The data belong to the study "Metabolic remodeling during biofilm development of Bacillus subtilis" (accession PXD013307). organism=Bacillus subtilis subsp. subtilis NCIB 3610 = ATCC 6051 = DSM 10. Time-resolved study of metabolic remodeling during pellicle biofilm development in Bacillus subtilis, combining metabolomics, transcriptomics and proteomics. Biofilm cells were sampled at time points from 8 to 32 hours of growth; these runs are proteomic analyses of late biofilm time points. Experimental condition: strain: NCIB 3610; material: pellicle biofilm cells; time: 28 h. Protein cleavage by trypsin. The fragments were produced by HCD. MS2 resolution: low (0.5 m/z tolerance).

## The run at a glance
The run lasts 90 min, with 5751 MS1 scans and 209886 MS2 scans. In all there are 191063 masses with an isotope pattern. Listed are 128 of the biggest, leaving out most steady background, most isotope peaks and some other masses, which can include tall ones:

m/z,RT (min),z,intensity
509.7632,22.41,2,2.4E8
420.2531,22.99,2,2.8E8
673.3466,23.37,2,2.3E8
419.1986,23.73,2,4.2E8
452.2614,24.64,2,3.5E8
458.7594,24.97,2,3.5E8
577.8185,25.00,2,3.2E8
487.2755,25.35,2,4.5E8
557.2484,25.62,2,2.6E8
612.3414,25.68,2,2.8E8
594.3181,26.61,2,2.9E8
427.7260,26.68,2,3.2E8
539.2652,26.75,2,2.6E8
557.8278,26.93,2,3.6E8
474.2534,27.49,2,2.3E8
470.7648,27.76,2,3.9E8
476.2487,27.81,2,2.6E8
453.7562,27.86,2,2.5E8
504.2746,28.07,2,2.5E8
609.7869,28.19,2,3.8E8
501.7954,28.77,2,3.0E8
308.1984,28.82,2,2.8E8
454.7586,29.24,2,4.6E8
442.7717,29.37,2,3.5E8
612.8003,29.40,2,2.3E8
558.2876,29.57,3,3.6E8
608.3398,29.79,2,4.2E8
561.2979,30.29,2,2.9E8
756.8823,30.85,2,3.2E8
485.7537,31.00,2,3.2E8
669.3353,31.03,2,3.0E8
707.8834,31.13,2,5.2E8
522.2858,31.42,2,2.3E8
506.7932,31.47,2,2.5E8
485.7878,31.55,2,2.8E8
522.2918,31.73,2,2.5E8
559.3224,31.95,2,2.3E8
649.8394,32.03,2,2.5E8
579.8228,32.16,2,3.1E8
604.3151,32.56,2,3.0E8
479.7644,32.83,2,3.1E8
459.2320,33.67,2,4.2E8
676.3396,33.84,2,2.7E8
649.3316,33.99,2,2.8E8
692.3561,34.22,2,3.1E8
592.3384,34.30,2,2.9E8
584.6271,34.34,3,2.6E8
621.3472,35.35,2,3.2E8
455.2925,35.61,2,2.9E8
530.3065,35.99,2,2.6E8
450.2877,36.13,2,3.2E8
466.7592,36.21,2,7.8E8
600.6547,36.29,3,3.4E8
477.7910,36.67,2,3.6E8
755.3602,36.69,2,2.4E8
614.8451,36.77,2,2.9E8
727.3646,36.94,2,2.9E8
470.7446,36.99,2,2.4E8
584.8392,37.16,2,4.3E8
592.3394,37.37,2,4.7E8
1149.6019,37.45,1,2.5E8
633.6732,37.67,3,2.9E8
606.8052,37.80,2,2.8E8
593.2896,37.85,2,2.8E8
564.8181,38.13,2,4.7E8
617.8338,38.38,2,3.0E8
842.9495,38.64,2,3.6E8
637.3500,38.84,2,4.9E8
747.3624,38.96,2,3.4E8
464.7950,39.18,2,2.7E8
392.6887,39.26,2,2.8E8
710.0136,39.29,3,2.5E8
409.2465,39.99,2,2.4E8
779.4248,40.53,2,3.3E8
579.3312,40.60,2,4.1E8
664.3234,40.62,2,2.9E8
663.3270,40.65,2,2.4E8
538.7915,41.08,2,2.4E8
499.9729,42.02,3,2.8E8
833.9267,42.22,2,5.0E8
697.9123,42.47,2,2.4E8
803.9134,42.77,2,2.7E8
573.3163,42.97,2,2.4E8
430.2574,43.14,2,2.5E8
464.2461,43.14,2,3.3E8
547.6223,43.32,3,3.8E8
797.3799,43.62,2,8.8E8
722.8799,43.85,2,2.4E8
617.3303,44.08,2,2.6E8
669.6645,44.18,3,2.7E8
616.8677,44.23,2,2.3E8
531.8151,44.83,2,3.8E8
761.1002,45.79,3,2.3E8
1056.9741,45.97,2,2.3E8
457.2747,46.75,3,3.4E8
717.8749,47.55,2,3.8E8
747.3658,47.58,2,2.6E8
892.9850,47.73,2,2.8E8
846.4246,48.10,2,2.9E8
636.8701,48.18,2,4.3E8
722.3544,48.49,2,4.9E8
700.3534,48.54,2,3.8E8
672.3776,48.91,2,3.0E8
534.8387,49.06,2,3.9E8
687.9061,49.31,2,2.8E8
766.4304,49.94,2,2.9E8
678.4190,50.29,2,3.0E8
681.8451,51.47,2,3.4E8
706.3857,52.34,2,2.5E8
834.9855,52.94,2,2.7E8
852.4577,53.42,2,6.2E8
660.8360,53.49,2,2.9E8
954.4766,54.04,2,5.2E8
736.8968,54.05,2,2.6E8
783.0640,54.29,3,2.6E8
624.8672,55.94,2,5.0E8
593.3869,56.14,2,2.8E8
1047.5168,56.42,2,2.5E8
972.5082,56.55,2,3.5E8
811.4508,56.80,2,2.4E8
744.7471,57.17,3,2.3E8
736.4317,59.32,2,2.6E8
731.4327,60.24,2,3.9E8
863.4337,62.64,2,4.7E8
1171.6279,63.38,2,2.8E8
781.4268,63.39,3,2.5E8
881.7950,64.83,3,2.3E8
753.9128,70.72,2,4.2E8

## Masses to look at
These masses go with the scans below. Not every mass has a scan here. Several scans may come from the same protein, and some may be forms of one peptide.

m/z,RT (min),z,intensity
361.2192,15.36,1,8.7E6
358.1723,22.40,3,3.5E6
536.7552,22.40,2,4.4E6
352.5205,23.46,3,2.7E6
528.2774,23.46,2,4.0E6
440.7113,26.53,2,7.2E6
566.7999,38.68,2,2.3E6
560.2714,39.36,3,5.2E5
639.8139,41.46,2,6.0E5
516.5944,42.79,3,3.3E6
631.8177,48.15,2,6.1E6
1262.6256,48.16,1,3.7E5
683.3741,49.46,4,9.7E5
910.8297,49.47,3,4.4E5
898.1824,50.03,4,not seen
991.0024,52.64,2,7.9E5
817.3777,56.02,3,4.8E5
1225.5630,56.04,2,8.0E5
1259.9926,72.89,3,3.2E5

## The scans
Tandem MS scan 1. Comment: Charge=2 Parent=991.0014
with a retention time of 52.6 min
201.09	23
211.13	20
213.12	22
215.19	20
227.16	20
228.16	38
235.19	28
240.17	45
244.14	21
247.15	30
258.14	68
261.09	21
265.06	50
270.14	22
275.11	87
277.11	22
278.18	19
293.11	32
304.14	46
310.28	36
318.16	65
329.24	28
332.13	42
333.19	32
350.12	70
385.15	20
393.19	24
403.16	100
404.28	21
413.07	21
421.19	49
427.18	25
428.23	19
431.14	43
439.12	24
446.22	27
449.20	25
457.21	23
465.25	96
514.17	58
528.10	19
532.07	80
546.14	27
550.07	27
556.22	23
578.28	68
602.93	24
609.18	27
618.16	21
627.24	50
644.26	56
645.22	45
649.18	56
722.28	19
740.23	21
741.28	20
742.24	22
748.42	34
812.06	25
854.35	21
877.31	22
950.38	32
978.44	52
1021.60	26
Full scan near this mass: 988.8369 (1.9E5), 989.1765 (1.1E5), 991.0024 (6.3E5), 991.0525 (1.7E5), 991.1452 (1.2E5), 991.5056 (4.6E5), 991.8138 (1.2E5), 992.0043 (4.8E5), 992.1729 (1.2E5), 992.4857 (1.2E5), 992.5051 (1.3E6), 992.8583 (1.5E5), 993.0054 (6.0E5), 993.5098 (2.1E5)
Likeliest peptide: EYGVTINPETEVALFGGGK - 99%
Assigned peaks: 261.09 [y3]; 318.16 [y4]; 465.25 [y5]; 578.28 [y6]; 748.42 [y8]; 978.44 [y10]; 602.93 [y12 2+]; 293.11 [b2]; 350.12 [b3]; 449.20 [b4]; 244.14 [y3-NH3]; 275.11 [b2-H2O]; 332.13 [b3-H2O]; 431.14 [b4-H2O]; 265.06 [a2]; 421.19 [a4]

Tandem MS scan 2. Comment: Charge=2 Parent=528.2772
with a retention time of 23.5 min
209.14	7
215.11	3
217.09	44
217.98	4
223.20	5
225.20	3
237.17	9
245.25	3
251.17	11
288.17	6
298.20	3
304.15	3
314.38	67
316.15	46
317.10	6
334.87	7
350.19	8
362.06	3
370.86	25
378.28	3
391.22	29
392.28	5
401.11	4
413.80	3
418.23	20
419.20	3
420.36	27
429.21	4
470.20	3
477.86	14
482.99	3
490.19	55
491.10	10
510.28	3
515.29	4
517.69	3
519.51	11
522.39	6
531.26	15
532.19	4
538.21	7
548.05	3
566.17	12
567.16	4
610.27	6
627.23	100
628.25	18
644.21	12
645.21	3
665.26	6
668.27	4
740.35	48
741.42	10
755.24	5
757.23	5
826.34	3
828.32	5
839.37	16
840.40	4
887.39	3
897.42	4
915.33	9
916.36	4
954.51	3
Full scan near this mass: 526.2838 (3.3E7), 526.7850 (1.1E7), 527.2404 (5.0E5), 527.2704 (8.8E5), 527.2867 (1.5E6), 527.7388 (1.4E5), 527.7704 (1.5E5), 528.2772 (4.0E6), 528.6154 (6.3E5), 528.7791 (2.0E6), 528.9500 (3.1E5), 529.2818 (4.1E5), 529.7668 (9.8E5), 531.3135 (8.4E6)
Likeliest peptide: TDVLHVSER - 99%
Assigned peaks: 304.15 [y2]; 391.22 [y3]; 490.19 [y4]; 627.23 [y5]; 314.38 [y5 2+]; 740.35 [y6]; 370.86 [y6 2+]; 839.37 [y7]; 420.36 [y7 2+]; 954.51 [y8]; 477.86 [y8 2+]; 217.09 [b2]; 316.15 [b3]; 429.21 [b4]; 566.17 [b5]; 665.26 [b6]; 610.27 [y5-NH3]; 298.20 [b3-H2O]; 288.17 [a3]; 519.51 [precursor-H2O 2+]; 392.28 [y3 isotope]; 491.10 [y4 isotope]; 567.16 [b5 isotope]; 628.25 [y5 isotope]; 741.42 [y6 isotope]; 840.40 [y7 isotope]

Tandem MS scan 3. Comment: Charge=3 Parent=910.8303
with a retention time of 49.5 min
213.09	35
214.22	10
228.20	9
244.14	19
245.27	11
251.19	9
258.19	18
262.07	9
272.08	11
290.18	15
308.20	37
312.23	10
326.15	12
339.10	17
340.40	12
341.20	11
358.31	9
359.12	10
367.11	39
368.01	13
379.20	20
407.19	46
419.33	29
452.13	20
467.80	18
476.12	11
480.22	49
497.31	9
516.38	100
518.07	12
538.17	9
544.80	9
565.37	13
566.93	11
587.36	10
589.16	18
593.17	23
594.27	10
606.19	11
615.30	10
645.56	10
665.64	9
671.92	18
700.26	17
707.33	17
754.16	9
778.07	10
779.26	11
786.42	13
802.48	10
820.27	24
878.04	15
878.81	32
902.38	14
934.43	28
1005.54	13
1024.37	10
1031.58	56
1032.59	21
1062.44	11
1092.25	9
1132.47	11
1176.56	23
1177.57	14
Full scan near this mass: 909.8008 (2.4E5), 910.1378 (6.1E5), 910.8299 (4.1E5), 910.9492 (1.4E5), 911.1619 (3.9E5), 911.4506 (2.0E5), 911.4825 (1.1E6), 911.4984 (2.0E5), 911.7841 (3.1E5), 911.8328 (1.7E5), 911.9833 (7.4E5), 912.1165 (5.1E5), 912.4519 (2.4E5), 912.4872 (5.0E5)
Likeliest peptide: TGAHIINLGQGNPDLPTPPHIVEALR - 99%
Assigned peaks: 359.12 [y3]; 587.36 [y5]; 700.26 [y6]; 419.33 [y7 2+]; 934.43 [y8]; 467.80 [y8 2+]; 1031.58 [y9]; 516.38 [y9 2+]; 1132.47 [y10]; 566.93 [y10 2+]; 615.30 [y11 2+]; 778.07 [y14 2+]; 367.11 [b4]; 480.22 [b5]; 707.33 [b7]; 1005.54 [b10]; 1062.44 [b11]; 1176.56 [b12]; 339.10 [a4]; 368.01 [b4 isotope]; 1032.59 [y9 isotope]; 1177.57 [b12 isotope]

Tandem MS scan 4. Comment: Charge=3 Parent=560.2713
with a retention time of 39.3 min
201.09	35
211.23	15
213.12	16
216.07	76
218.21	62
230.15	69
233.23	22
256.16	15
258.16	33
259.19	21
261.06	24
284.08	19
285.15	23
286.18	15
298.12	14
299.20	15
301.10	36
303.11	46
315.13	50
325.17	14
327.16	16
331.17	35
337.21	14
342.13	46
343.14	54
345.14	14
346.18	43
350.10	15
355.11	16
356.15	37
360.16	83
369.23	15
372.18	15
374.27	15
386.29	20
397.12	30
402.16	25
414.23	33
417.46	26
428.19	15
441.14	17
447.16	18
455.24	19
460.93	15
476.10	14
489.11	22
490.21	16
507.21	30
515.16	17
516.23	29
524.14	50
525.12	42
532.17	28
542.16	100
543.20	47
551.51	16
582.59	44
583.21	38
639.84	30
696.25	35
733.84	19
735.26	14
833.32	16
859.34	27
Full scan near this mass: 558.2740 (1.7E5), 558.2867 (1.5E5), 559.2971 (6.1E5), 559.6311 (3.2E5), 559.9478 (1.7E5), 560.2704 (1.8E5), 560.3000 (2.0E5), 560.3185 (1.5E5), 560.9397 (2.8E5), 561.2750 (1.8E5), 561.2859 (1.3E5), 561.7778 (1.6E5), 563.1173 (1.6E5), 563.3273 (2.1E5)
Likeliest peptide: EASLNPSFHGYGPFR - 90%
Assigned peaks: 476.10 [y4]; 696.25 [y6]; 833.32 [y7]; 417.46 [y7 2+]; 582.59 [y10 2+]; 639.84 [y11 2+]; 201.09 [b2]; 515.16 [b5]; 350.10 [b7 2+]

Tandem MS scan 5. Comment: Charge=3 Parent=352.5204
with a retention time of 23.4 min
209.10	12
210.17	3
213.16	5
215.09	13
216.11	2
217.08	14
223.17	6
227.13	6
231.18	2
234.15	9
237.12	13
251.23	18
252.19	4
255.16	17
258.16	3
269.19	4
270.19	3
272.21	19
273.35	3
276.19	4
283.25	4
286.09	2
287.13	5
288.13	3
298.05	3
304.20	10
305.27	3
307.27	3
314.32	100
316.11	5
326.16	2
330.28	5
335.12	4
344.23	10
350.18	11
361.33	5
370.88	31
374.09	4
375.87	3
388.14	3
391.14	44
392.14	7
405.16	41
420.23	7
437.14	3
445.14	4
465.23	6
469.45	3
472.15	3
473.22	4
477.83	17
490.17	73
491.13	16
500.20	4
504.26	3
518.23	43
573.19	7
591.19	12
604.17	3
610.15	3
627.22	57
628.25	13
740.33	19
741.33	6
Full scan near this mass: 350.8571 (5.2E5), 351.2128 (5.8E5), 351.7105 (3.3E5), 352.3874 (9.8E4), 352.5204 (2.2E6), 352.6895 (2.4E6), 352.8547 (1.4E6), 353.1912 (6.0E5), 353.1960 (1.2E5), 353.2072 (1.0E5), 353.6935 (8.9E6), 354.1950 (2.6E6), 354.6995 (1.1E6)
Same neutral mass as scan 2, at another charge and at about the same time. Recurring here: scan 2's y3, y4, y5, y5 2+, y6, y6 2+, y7 2+ and y8 2+.
Likeliest peptide: TDVLHVSER - 99%
Assigned peaks: 304.20 [y2]; 391.14 [y3]; 490.17 [y4]; 627.22 [y5]; 314.32 [y5 2+]; 740.33 [y6]; 370.88 [y6 2+]; 420.23 [y7 2+]; 477.83 [y8 2+]; 217.08 [b2]; 316.11 [b3]; 215.09 [b4 2+]; 286.09 [y2-H2O]; 374.09 [y3-NH3]; 298.05 [b3-H2O]; 237.12 [y4-NH3 2+ or y4-H2O 2+]; 392.14 [y3 isotope]; 491.13 [y4 isotope]; 628.25 [y5 isotope]; 741.33 [y6 isotope]

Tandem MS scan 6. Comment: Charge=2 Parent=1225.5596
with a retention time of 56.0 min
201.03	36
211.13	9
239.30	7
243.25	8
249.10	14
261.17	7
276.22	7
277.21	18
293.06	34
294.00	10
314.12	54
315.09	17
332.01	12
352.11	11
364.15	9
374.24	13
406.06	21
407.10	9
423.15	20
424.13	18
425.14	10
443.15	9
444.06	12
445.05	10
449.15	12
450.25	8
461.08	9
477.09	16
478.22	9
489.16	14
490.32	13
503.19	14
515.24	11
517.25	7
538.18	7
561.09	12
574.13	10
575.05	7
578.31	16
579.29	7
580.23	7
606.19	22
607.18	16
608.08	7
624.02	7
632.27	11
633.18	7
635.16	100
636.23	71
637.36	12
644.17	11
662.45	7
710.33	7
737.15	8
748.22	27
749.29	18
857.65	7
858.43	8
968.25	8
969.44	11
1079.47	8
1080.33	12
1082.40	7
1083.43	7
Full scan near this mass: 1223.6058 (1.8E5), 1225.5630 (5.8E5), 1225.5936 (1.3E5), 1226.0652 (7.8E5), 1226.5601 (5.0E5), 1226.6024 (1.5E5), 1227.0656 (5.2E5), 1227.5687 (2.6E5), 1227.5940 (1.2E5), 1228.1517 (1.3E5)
Likeliest peptide: AELYEMPLYEENGYLPDFEK - 99%
Assigned peaks: 276.22 [y2]; 423.15 [y3]; 538.18 [y4]; 635.16 [y5]; 748.22 [y6]; 968.25 [y8]; 201.03 [b2]; 314.12 [b3]; 477.09 [b4]; 606.19 [b5]; 737.15 [b6]; 449.15 [a4]

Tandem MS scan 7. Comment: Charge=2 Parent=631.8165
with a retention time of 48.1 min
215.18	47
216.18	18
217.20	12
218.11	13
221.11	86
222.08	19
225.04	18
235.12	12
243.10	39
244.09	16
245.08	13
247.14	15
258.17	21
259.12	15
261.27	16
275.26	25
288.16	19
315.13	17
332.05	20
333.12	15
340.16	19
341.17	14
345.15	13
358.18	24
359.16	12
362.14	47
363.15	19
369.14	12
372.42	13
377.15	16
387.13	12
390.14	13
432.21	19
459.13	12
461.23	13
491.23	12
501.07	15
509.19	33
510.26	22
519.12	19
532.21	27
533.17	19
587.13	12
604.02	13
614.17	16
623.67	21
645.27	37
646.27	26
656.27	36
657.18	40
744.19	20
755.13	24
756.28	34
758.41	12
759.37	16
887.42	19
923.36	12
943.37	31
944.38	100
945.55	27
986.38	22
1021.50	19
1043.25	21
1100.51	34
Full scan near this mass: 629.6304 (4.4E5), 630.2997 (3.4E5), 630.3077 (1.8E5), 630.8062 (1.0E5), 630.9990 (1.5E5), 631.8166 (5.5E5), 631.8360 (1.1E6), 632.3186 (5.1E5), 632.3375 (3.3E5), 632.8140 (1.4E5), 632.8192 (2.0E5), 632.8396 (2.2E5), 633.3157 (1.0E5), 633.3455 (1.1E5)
Likeliest peptide: YGVGMVFFSQK - 99%
Assigned peaks: 275.26 [y2]; 362.14 [y3]; 509.19 [y4]; 656.27 [y5]; 943.37 [y8]; 221.11 [b2]; 377.15 [b4]; 345.15 [y3-NH3]; 491.23 [y4-H2O]

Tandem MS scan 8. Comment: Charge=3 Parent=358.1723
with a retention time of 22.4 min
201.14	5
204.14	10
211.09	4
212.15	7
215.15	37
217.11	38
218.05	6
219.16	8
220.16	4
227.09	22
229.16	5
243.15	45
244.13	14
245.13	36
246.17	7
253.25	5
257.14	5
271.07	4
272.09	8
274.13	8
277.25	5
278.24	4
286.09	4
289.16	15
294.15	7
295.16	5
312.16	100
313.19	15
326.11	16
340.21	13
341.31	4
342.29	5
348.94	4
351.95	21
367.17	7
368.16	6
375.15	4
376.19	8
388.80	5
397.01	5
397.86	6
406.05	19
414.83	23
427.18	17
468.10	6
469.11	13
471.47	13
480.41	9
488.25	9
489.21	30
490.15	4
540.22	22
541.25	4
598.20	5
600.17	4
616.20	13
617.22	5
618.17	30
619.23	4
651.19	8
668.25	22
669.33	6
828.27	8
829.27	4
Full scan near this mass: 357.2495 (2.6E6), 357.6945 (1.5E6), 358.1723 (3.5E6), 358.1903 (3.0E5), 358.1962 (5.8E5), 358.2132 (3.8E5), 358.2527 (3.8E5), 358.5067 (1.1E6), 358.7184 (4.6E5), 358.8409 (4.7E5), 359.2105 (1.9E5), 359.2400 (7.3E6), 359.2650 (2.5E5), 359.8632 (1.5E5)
Likeliest peptide: MLC(cam)QLDHR - 99%
Assigned peaks: 312.16 [y2]; 427.18 [y3]; 540.22 [y4]; 668.25 [y5]; 828.27 [y6]; 414.83 [y6 2+]; 471.47 [y7 2+]; 245.13 [b2]; 294.15 [y2-H2O]; 227.09 [b2-H2O]; 217.11 [a2]; 326.11 [y5-NH3 2+ or y5-H2O 2+]; 541.25 [y4 isotope]; 669.33 [y5 isotope]; 829.27 [y6 isotope]

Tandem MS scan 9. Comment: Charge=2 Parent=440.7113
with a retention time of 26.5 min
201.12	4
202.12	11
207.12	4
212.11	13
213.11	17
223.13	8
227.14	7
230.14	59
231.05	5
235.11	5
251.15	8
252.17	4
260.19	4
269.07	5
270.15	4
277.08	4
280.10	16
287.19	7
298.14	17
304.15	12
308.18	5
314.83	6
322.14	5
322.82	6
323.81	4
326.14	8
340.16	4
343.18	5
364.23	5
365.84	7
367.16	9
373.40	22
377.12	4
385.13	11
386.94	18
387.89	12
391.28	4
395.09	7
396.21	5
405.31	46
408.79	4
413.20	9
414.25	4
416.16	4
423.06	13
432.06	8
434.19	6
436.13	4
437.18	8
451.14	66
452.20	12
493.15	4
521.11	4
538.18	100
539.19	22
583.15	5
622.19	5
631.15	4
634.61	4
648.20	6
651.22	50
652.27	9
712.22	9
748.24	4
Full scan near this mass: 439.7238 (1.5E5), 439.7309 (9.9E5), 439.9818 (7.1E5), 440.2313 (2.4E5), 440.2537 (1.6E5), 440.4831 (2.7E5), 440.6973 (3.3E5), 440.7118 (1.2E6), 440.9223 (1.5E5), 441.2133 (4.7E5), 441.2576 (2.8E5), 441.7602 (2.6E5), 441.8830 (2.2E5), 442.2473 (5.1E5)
Likeliest peptide: DNLSFER - 70%
Assigned peaks: 304.15 [y2]; 451.14 [y3]; 538.18 [y4]; 651.22 [y5]; 230.14 [b2]; 343.18 [b3]; 212.11 [b2-H2O]; 213.11 [b2-NH3]; 413.20 [b4-NH3]; 202.12 [a2]; 452.20 [y3 isotope]; 539.19 [y4 isotope]; 652.27 [y5 isotope]

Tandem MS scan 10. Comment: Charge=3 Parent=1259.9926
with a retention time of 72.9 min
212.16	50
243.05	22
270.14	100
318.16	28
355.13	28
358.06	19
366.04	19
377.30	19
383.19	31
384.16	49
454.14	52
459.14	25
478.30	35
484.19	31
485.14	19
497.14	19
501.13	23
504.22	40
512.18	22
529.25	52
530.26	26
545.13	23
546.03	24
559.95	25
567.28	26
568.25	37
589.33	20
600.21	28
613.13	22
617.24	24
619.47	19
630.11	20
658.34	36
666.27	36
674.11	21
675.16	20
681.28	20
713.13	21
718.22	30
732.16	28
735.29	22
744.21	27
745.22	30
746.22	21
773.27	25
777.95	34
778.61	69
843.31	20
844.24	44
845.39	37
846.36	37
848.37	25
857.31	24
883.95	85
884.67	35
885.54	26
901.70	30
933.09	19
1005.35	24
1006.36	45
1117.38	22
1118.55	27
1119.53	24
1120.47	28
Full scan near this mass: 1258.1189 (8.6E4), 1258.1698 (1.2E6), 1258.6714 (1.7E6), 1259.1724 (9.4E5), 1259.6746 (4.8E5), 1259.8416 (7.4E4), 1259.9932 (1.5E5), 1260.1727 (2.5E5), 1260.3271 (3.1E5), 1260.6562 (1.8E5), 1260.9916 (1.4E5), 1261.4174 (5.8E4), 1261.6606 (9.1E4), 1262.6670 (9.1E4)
Likeliest peptide: AGLYVLTQC(cam)LLNPGDIALVPNPGYPEYLSGITMAR with an M+1 precursor - 60%; else AGLYVLTQC(cam)LLNPGDIALVPN(deam)PGYPEYLSGITMAR - 25%
The 1 Da shift has two readings: isotope or deamidation.
Assigned peaks (top candidate): 377.30 [y3]; 478.30 [y4]; 735.29 [y7]; 848.37 [y8]; 619.47 [y11 2+]; 777.95 [y14 2+]; 933.09 [y17 2+]; 504.22 [b5]; 617.24 [b6]; 846.36 [b8]; 718.22 [b7 or y7-NH3]; 1006.36 [b9 or b19 2+]

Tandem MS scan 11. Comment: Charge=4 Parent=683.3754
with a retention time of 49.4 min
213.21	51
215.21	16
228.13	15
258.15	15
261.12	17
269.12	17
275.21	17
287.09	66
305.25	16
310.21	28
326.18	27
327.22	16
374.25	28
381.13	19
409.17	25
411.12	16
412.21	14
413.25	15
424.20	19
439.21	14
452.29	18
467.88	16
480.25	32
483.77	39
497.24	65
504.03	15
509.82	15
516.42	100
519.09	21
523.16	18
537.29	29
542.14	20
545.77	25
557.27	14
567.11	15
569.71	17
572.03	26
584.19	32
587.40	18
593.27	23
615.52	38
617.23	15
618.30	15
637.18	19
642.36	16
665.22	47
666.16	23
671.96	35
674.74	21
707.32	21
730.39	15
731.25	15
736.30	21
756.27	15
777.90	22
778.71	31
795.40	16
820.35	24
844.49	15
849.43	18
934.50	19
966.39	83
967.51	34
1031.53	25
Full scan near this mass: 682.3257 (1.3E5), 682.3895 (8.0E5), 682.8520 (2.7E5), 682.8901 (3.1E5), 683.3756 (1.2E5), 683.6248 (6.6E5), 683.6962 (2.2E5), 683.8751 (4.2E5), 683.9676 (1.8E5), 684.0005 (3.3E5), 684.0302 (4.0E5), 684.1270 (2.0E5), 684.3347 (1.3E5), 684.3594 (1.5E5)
The same neutral mass as scan 3, in a different charge state and at about the same time. Shared peaks include that scan's b7, y5, y8, y8 2+, y9, y9 2+, y11 2+ and y14 2+.
Likeliest peptide: TGAHIINLGQGNPDLPTPPHIVEALR - 99%
Assigned peaks: 587.40 [y5]; 934.50 [y8]; 467.88 [y8 2+]; 1031.53 [y9]; 516.42 [y9 2+]; 615.52 [y11 2+]; 777.90 [y14 2+]; 480.25 [b5]; 593.27 [b6]; 707.32 [b7]; 820.35 [b8]; 439.21 [b9 2+]

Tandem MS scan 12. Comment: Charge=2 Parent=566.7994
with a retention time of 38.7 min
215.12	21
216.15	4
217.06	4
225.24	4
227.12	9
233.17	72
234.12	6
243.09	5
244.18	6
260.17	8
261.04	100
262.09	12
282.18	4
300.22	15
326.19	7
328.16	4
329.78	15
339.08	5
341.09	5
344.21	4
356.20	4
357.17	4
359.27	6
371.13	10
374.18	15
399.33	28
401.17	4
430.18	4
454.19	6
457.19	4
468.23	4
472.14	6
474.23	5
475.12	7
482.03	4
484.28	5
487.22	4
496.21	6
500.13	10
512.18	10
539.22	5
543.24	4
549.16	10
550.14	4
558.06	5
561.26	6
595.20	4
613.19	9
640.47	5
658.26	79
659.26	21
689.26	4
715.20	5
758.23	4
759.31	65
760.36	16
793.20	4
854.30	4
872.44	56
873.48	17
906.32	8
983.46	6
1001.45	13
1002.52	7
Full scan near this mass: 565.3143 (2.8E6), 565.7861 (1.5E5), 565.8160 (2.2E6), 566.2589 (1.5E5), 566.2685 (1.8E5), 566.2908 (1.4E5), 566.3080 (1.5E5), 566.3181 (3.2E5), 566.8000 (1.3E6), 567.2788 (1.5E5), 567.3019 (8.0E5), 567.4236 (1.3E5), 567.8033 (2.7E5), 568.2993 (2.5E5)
Likeliest peptide: MEITPSDVIK - 99%
Assigned peaks: 260.17 [y2]; 359.27 [y3]; 474.23 [y4]; 561.26 [y5]; 658.26 [y6]; 329.78 [y6 2+]; 759.31 [y7]; 872.44 [y8]; 1001.45 [y9]; 261.04 [b2]; 374.18 [b3]; 475.12 [b4]; 659.26 [b6]; 543.24 [y5-H2O]; 371.13 [y7-H2O 2+]; 983.46 [y9-H2O]; 356.20 [b3-H2O]; 233.17 [a2]; 760.36 [y7 isotope]; 873.48 [y8 isotope]; 1002.52 [y9 isotope]

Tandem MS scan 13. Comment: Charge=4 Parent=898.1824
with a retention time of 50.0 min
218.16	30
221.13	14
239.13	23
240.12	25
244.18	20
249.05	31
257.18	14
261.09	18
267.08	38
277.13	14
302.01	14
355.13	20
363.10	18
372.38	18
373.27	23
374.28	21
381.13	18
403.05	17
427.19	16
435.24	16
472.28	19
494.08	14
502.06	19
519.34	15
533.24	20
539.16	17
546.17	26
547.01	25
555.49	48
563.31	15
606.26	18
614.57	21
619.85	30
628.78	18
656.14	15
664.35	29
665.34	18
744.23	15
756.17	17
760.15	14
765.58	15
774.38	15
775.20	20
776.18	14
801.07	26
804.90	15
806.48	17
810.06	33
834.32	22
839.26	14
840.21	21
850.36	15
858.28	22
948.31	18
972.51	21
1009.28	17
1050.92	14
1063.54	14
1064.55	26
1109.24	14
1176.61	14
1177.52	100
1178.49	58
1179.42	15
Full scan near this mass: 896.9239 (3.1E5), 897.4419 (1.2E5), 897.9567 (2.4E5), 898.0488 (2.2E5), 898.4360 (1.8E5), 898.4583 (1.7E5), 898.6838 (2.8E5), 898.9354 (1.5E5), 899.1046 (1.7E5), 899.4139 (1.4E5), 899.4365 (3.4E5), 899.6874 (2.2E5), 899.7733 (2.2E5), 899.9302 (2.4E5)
Likeliest peptide: EHNIHLIHDFAYGAFEFDQKPASFLEAEDAK - 99%
Assigned peaks: 218.16 [y2]; 533.24 [y5]; 1009.28 [y9]; 1177.52 [y11]; 1050.92 [y19 2+]; 267.08 [b2]; 381.13 [b3]; 494.08 [b4]; 744.23 [b6]; 555.49 [b9 2+]; 628.78 [b10 2+]; 664.35 [b11 2+]; 774.38 [b13 2+]; 810.06 [b14 2+]; 948.31 [b16 2+]; 249.05 [b2-H2O]; 363.10 [b3-H2O]; 239.13 [a2]; 775.20 [y7 or y14 2+]; 1178.49 [y11 isotope]

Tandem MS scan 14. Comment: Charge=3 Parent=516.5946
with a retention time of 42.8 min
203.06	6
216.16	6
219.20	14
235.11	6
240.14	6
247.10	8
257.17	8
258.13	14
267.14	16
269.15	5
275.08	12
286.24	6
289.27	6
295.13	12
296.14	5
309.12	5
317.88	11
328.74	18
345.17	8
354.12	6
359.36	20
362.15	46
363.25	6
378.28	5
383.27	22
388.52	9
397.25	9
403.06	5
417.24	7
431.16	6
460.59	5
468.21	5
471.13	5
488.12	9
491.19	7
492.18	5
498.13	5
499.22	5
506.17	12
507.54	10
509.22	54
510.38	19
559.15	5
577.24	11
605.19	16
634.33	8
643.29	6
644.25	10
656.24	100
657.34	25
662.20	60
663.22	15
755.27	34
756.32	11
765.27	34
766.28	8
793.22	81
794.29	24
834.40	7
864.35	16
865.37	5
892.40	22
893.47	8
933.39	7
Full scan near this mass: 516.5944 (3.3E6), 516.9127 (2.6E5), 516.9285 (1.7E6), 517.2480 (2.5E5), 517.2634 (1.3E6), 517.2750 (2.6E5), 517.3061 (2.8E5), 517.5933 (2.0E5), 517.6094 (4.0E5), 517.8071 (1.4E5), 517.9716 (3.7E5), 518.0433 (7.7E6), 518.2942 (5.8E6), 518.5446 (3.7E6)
Against scan 7, this peptide measures about 285.14 Da heavier. The peaks in common include that scan's y2, y3, y4 and y5. Moved by the same mass: scan 7's b2 to 506.17 (b4 here), b4 to 662.20 (b6 here).
Likeliest peptide: ERYGVGMVFFSQK - 99%
Assigned peaks: 275.08 [y2]; 362.15 [y3]; 509.22 [y4]; 656.24 [y5]; 328.74 [y5 2+]; 755.27 [y6]; 378.28 [y6 2+]; 506.17 [b4]; 605.19 [b5]; 662.20 [b6]; 793.22 [b7]; 397.25 [b7 2+]; 892.40 [b8]; 257.17 [y2-H2O]; 345.17 [y3-NH3]; 491.19 [y4-H2O]; 431.16 [b3-H2O]; 488.12 [b4-H2O]; 644.25 [b6-H2O]; 577.24 [a5]; 258.13 [a2 or y2-NH3]; 363.25 [y3 isotope]; 510.38 [y4 isotope]; 657.34 [y5 isotope]; 663.22 [b6 isotope]; 756.32 [y6 isotope]; 794.29 [b7 isotope]; 893.47 [b8 isotope]

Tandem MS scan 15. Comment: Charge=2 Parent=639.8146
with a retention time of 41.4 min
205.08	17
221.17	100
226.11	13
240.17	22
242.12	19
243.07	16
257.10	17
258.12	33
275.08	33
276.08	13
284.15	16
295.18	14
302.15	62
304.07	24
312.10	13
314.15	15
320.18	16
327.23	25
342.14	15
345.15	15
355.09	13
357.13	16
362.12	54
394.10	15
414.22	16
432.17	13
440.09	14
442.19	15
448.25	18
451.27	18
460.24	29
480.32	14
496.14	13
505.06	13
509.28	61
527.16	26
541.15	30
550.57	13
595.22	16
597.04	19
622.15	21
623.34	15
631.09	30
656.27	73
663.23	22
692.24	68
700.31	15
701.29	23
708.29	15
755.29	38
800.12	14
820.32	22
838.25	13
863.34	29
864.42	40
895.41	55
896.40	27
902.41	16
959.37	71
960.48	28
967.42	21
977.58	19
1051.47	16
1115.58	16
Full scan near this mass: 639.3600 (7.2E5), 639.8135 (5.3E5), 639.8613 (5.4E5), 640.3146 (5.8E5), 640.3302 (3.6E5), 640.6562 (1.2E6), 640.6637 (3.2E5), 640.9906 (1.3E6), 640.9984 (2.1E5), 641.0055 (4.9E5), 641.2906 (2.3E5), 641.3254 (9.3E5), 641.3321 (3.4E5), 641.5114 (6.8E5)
Compared with scan 7, the neutral mass is about 16.00 Da heavier. The peaks in common include that scan's b2, y2, y3, y4 and y5. Shifted by that mass: scan 7's y8 to 959.37.
Likeliest peptide: YGVGM(ox)VFFSQK - 99%
Assigned peaks: 275.08 [y2]; 362.12 [y3]; 509.28 [y4]; 656.27 [y5]; 755.29 [y6]; 902.41 [y7]; 959.37 [y8]; 480.32 [y8 2+]; 1115.58 [y10]; 221.17 [b2]; 320.18 [b3]; 257.10 [y2-H2O]; 258.12 [y2-NH3]; 345.15 [y3-NH3]; 302.15 [b3-H2O]; 496.14 [a5]; 595.22 [a6]; 631.09 [precursor-H2O 2+]; 960.48 [y8 isotope]

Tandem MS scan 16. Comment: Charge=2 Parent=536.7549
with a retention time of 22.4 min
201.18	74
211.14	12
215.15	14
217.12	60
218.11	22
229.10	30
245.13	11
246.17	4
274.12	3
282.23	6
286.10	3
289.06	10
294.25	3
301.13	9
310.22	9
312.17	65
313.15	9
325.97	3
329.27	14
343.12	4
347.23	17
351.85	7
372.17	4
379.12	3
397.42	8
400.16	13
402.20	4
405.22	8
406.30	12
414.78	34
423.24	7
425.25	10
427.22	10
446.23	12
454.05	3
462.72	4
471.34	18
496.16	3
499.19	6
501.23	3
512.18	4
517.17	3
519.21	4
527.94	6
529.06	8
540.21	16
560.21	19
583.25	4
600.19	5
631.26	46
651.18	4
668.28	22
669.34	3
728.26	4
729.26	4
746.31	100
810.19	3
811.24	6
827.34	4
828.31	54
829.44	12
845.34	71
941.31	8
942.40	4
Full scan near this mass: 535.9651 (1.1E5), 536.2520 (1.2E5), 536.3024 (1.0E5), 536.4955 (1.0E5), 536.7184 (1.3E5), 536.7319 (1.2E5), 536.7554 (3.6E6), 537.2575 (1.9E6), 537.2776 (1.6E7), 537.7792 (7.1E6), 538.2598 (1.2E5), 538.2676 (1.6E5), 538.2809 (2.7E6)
The same neutral mass as scan 8, in a different charge state and at about the same time. Recurring here: scan 8's b2, y2, y3, y4, y5, y6, y6 2+ and y7 2+.
Likeliest peptide: MLC(cam)QLDHR - 99%
Assigned peaks: 312.17 [y2]; 427.22 [y3]; 540.21 [y4]; 668.28 [y5]; 828.31 [y6]; 414.78 [y6 2+]; 471.34 [y7 2+]; 245.13 [b2]; 405.22 [b3]; 811.24 [y6-NH3]; 217.12 [a2]; 669.34 [y5 isotope]; 829.44 [y6 isotope]

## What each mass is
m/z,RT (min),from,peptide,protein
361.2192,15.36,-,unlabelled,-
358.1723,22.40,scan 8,MLC(cam)QLDHR,gltA
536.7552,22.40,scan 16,MLC(cam)QLDHR,gltA
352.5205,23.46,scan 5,TDVLHVSER,a variant or close relative of gltA
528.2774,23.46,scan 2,TDVLHVSER,a variant or close relative of gltA
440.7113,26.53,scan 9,DNLSFER (uncertain),"gltA, if the peptide is right"
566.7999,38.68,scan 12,MEITPSDVIK,bacF
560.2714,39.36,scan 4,EASLNPSFHGYGPFR,bacF
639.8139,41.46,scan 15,YGVGM(ox)VFFSQK,gltA
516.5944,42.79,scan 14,ERYGVGMVFFSQK,gltA
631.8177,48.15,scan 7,YGVGMVFFSQK,gltA
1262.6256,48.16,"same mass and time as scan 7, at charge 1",YGVGMVFFSQK,gltA
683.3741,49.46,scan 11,TGAHIINLGQGNPDLPTPPHIVEALR,bacF
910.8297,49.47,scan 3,TGAHIINLGQGNPDLPTPPHIVEALR,bacF
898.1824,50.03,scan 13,EHNIHLIHDFAYGAFEFDQKPASFLEAEDAK,bacF
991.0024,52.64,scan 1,EYGVTINPETEVALFGGGK,bacF
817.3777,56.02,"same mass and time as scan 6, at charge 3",AELYEMPLYEENGYLPDFEK,bacF
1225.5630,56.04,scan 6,AELYEMPLYEENGYLPDFEK,bacF
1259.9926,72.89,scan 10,AGLYVLTQC(cam)LLNPGDIALVPNPGYPEYLSGITMAR with an M+1 precursor (uncertain),bacF

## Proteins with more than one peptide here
- Scans 1, 3, 4, 6, 10, 11, 12 and 13: 7 peptides of Transaminase BacF (bacF, P39643). These scans cover residues 1-10, 30-70, 86-159 and 198-228 of its 399 residues.
- Scans 2, 5, 7, 8, 14, 15 and 16: 4 peptides of Glutamate synthase [NADPH] large chain (gltA, P39812) or of its close relatives. Scan 9 may belong here too.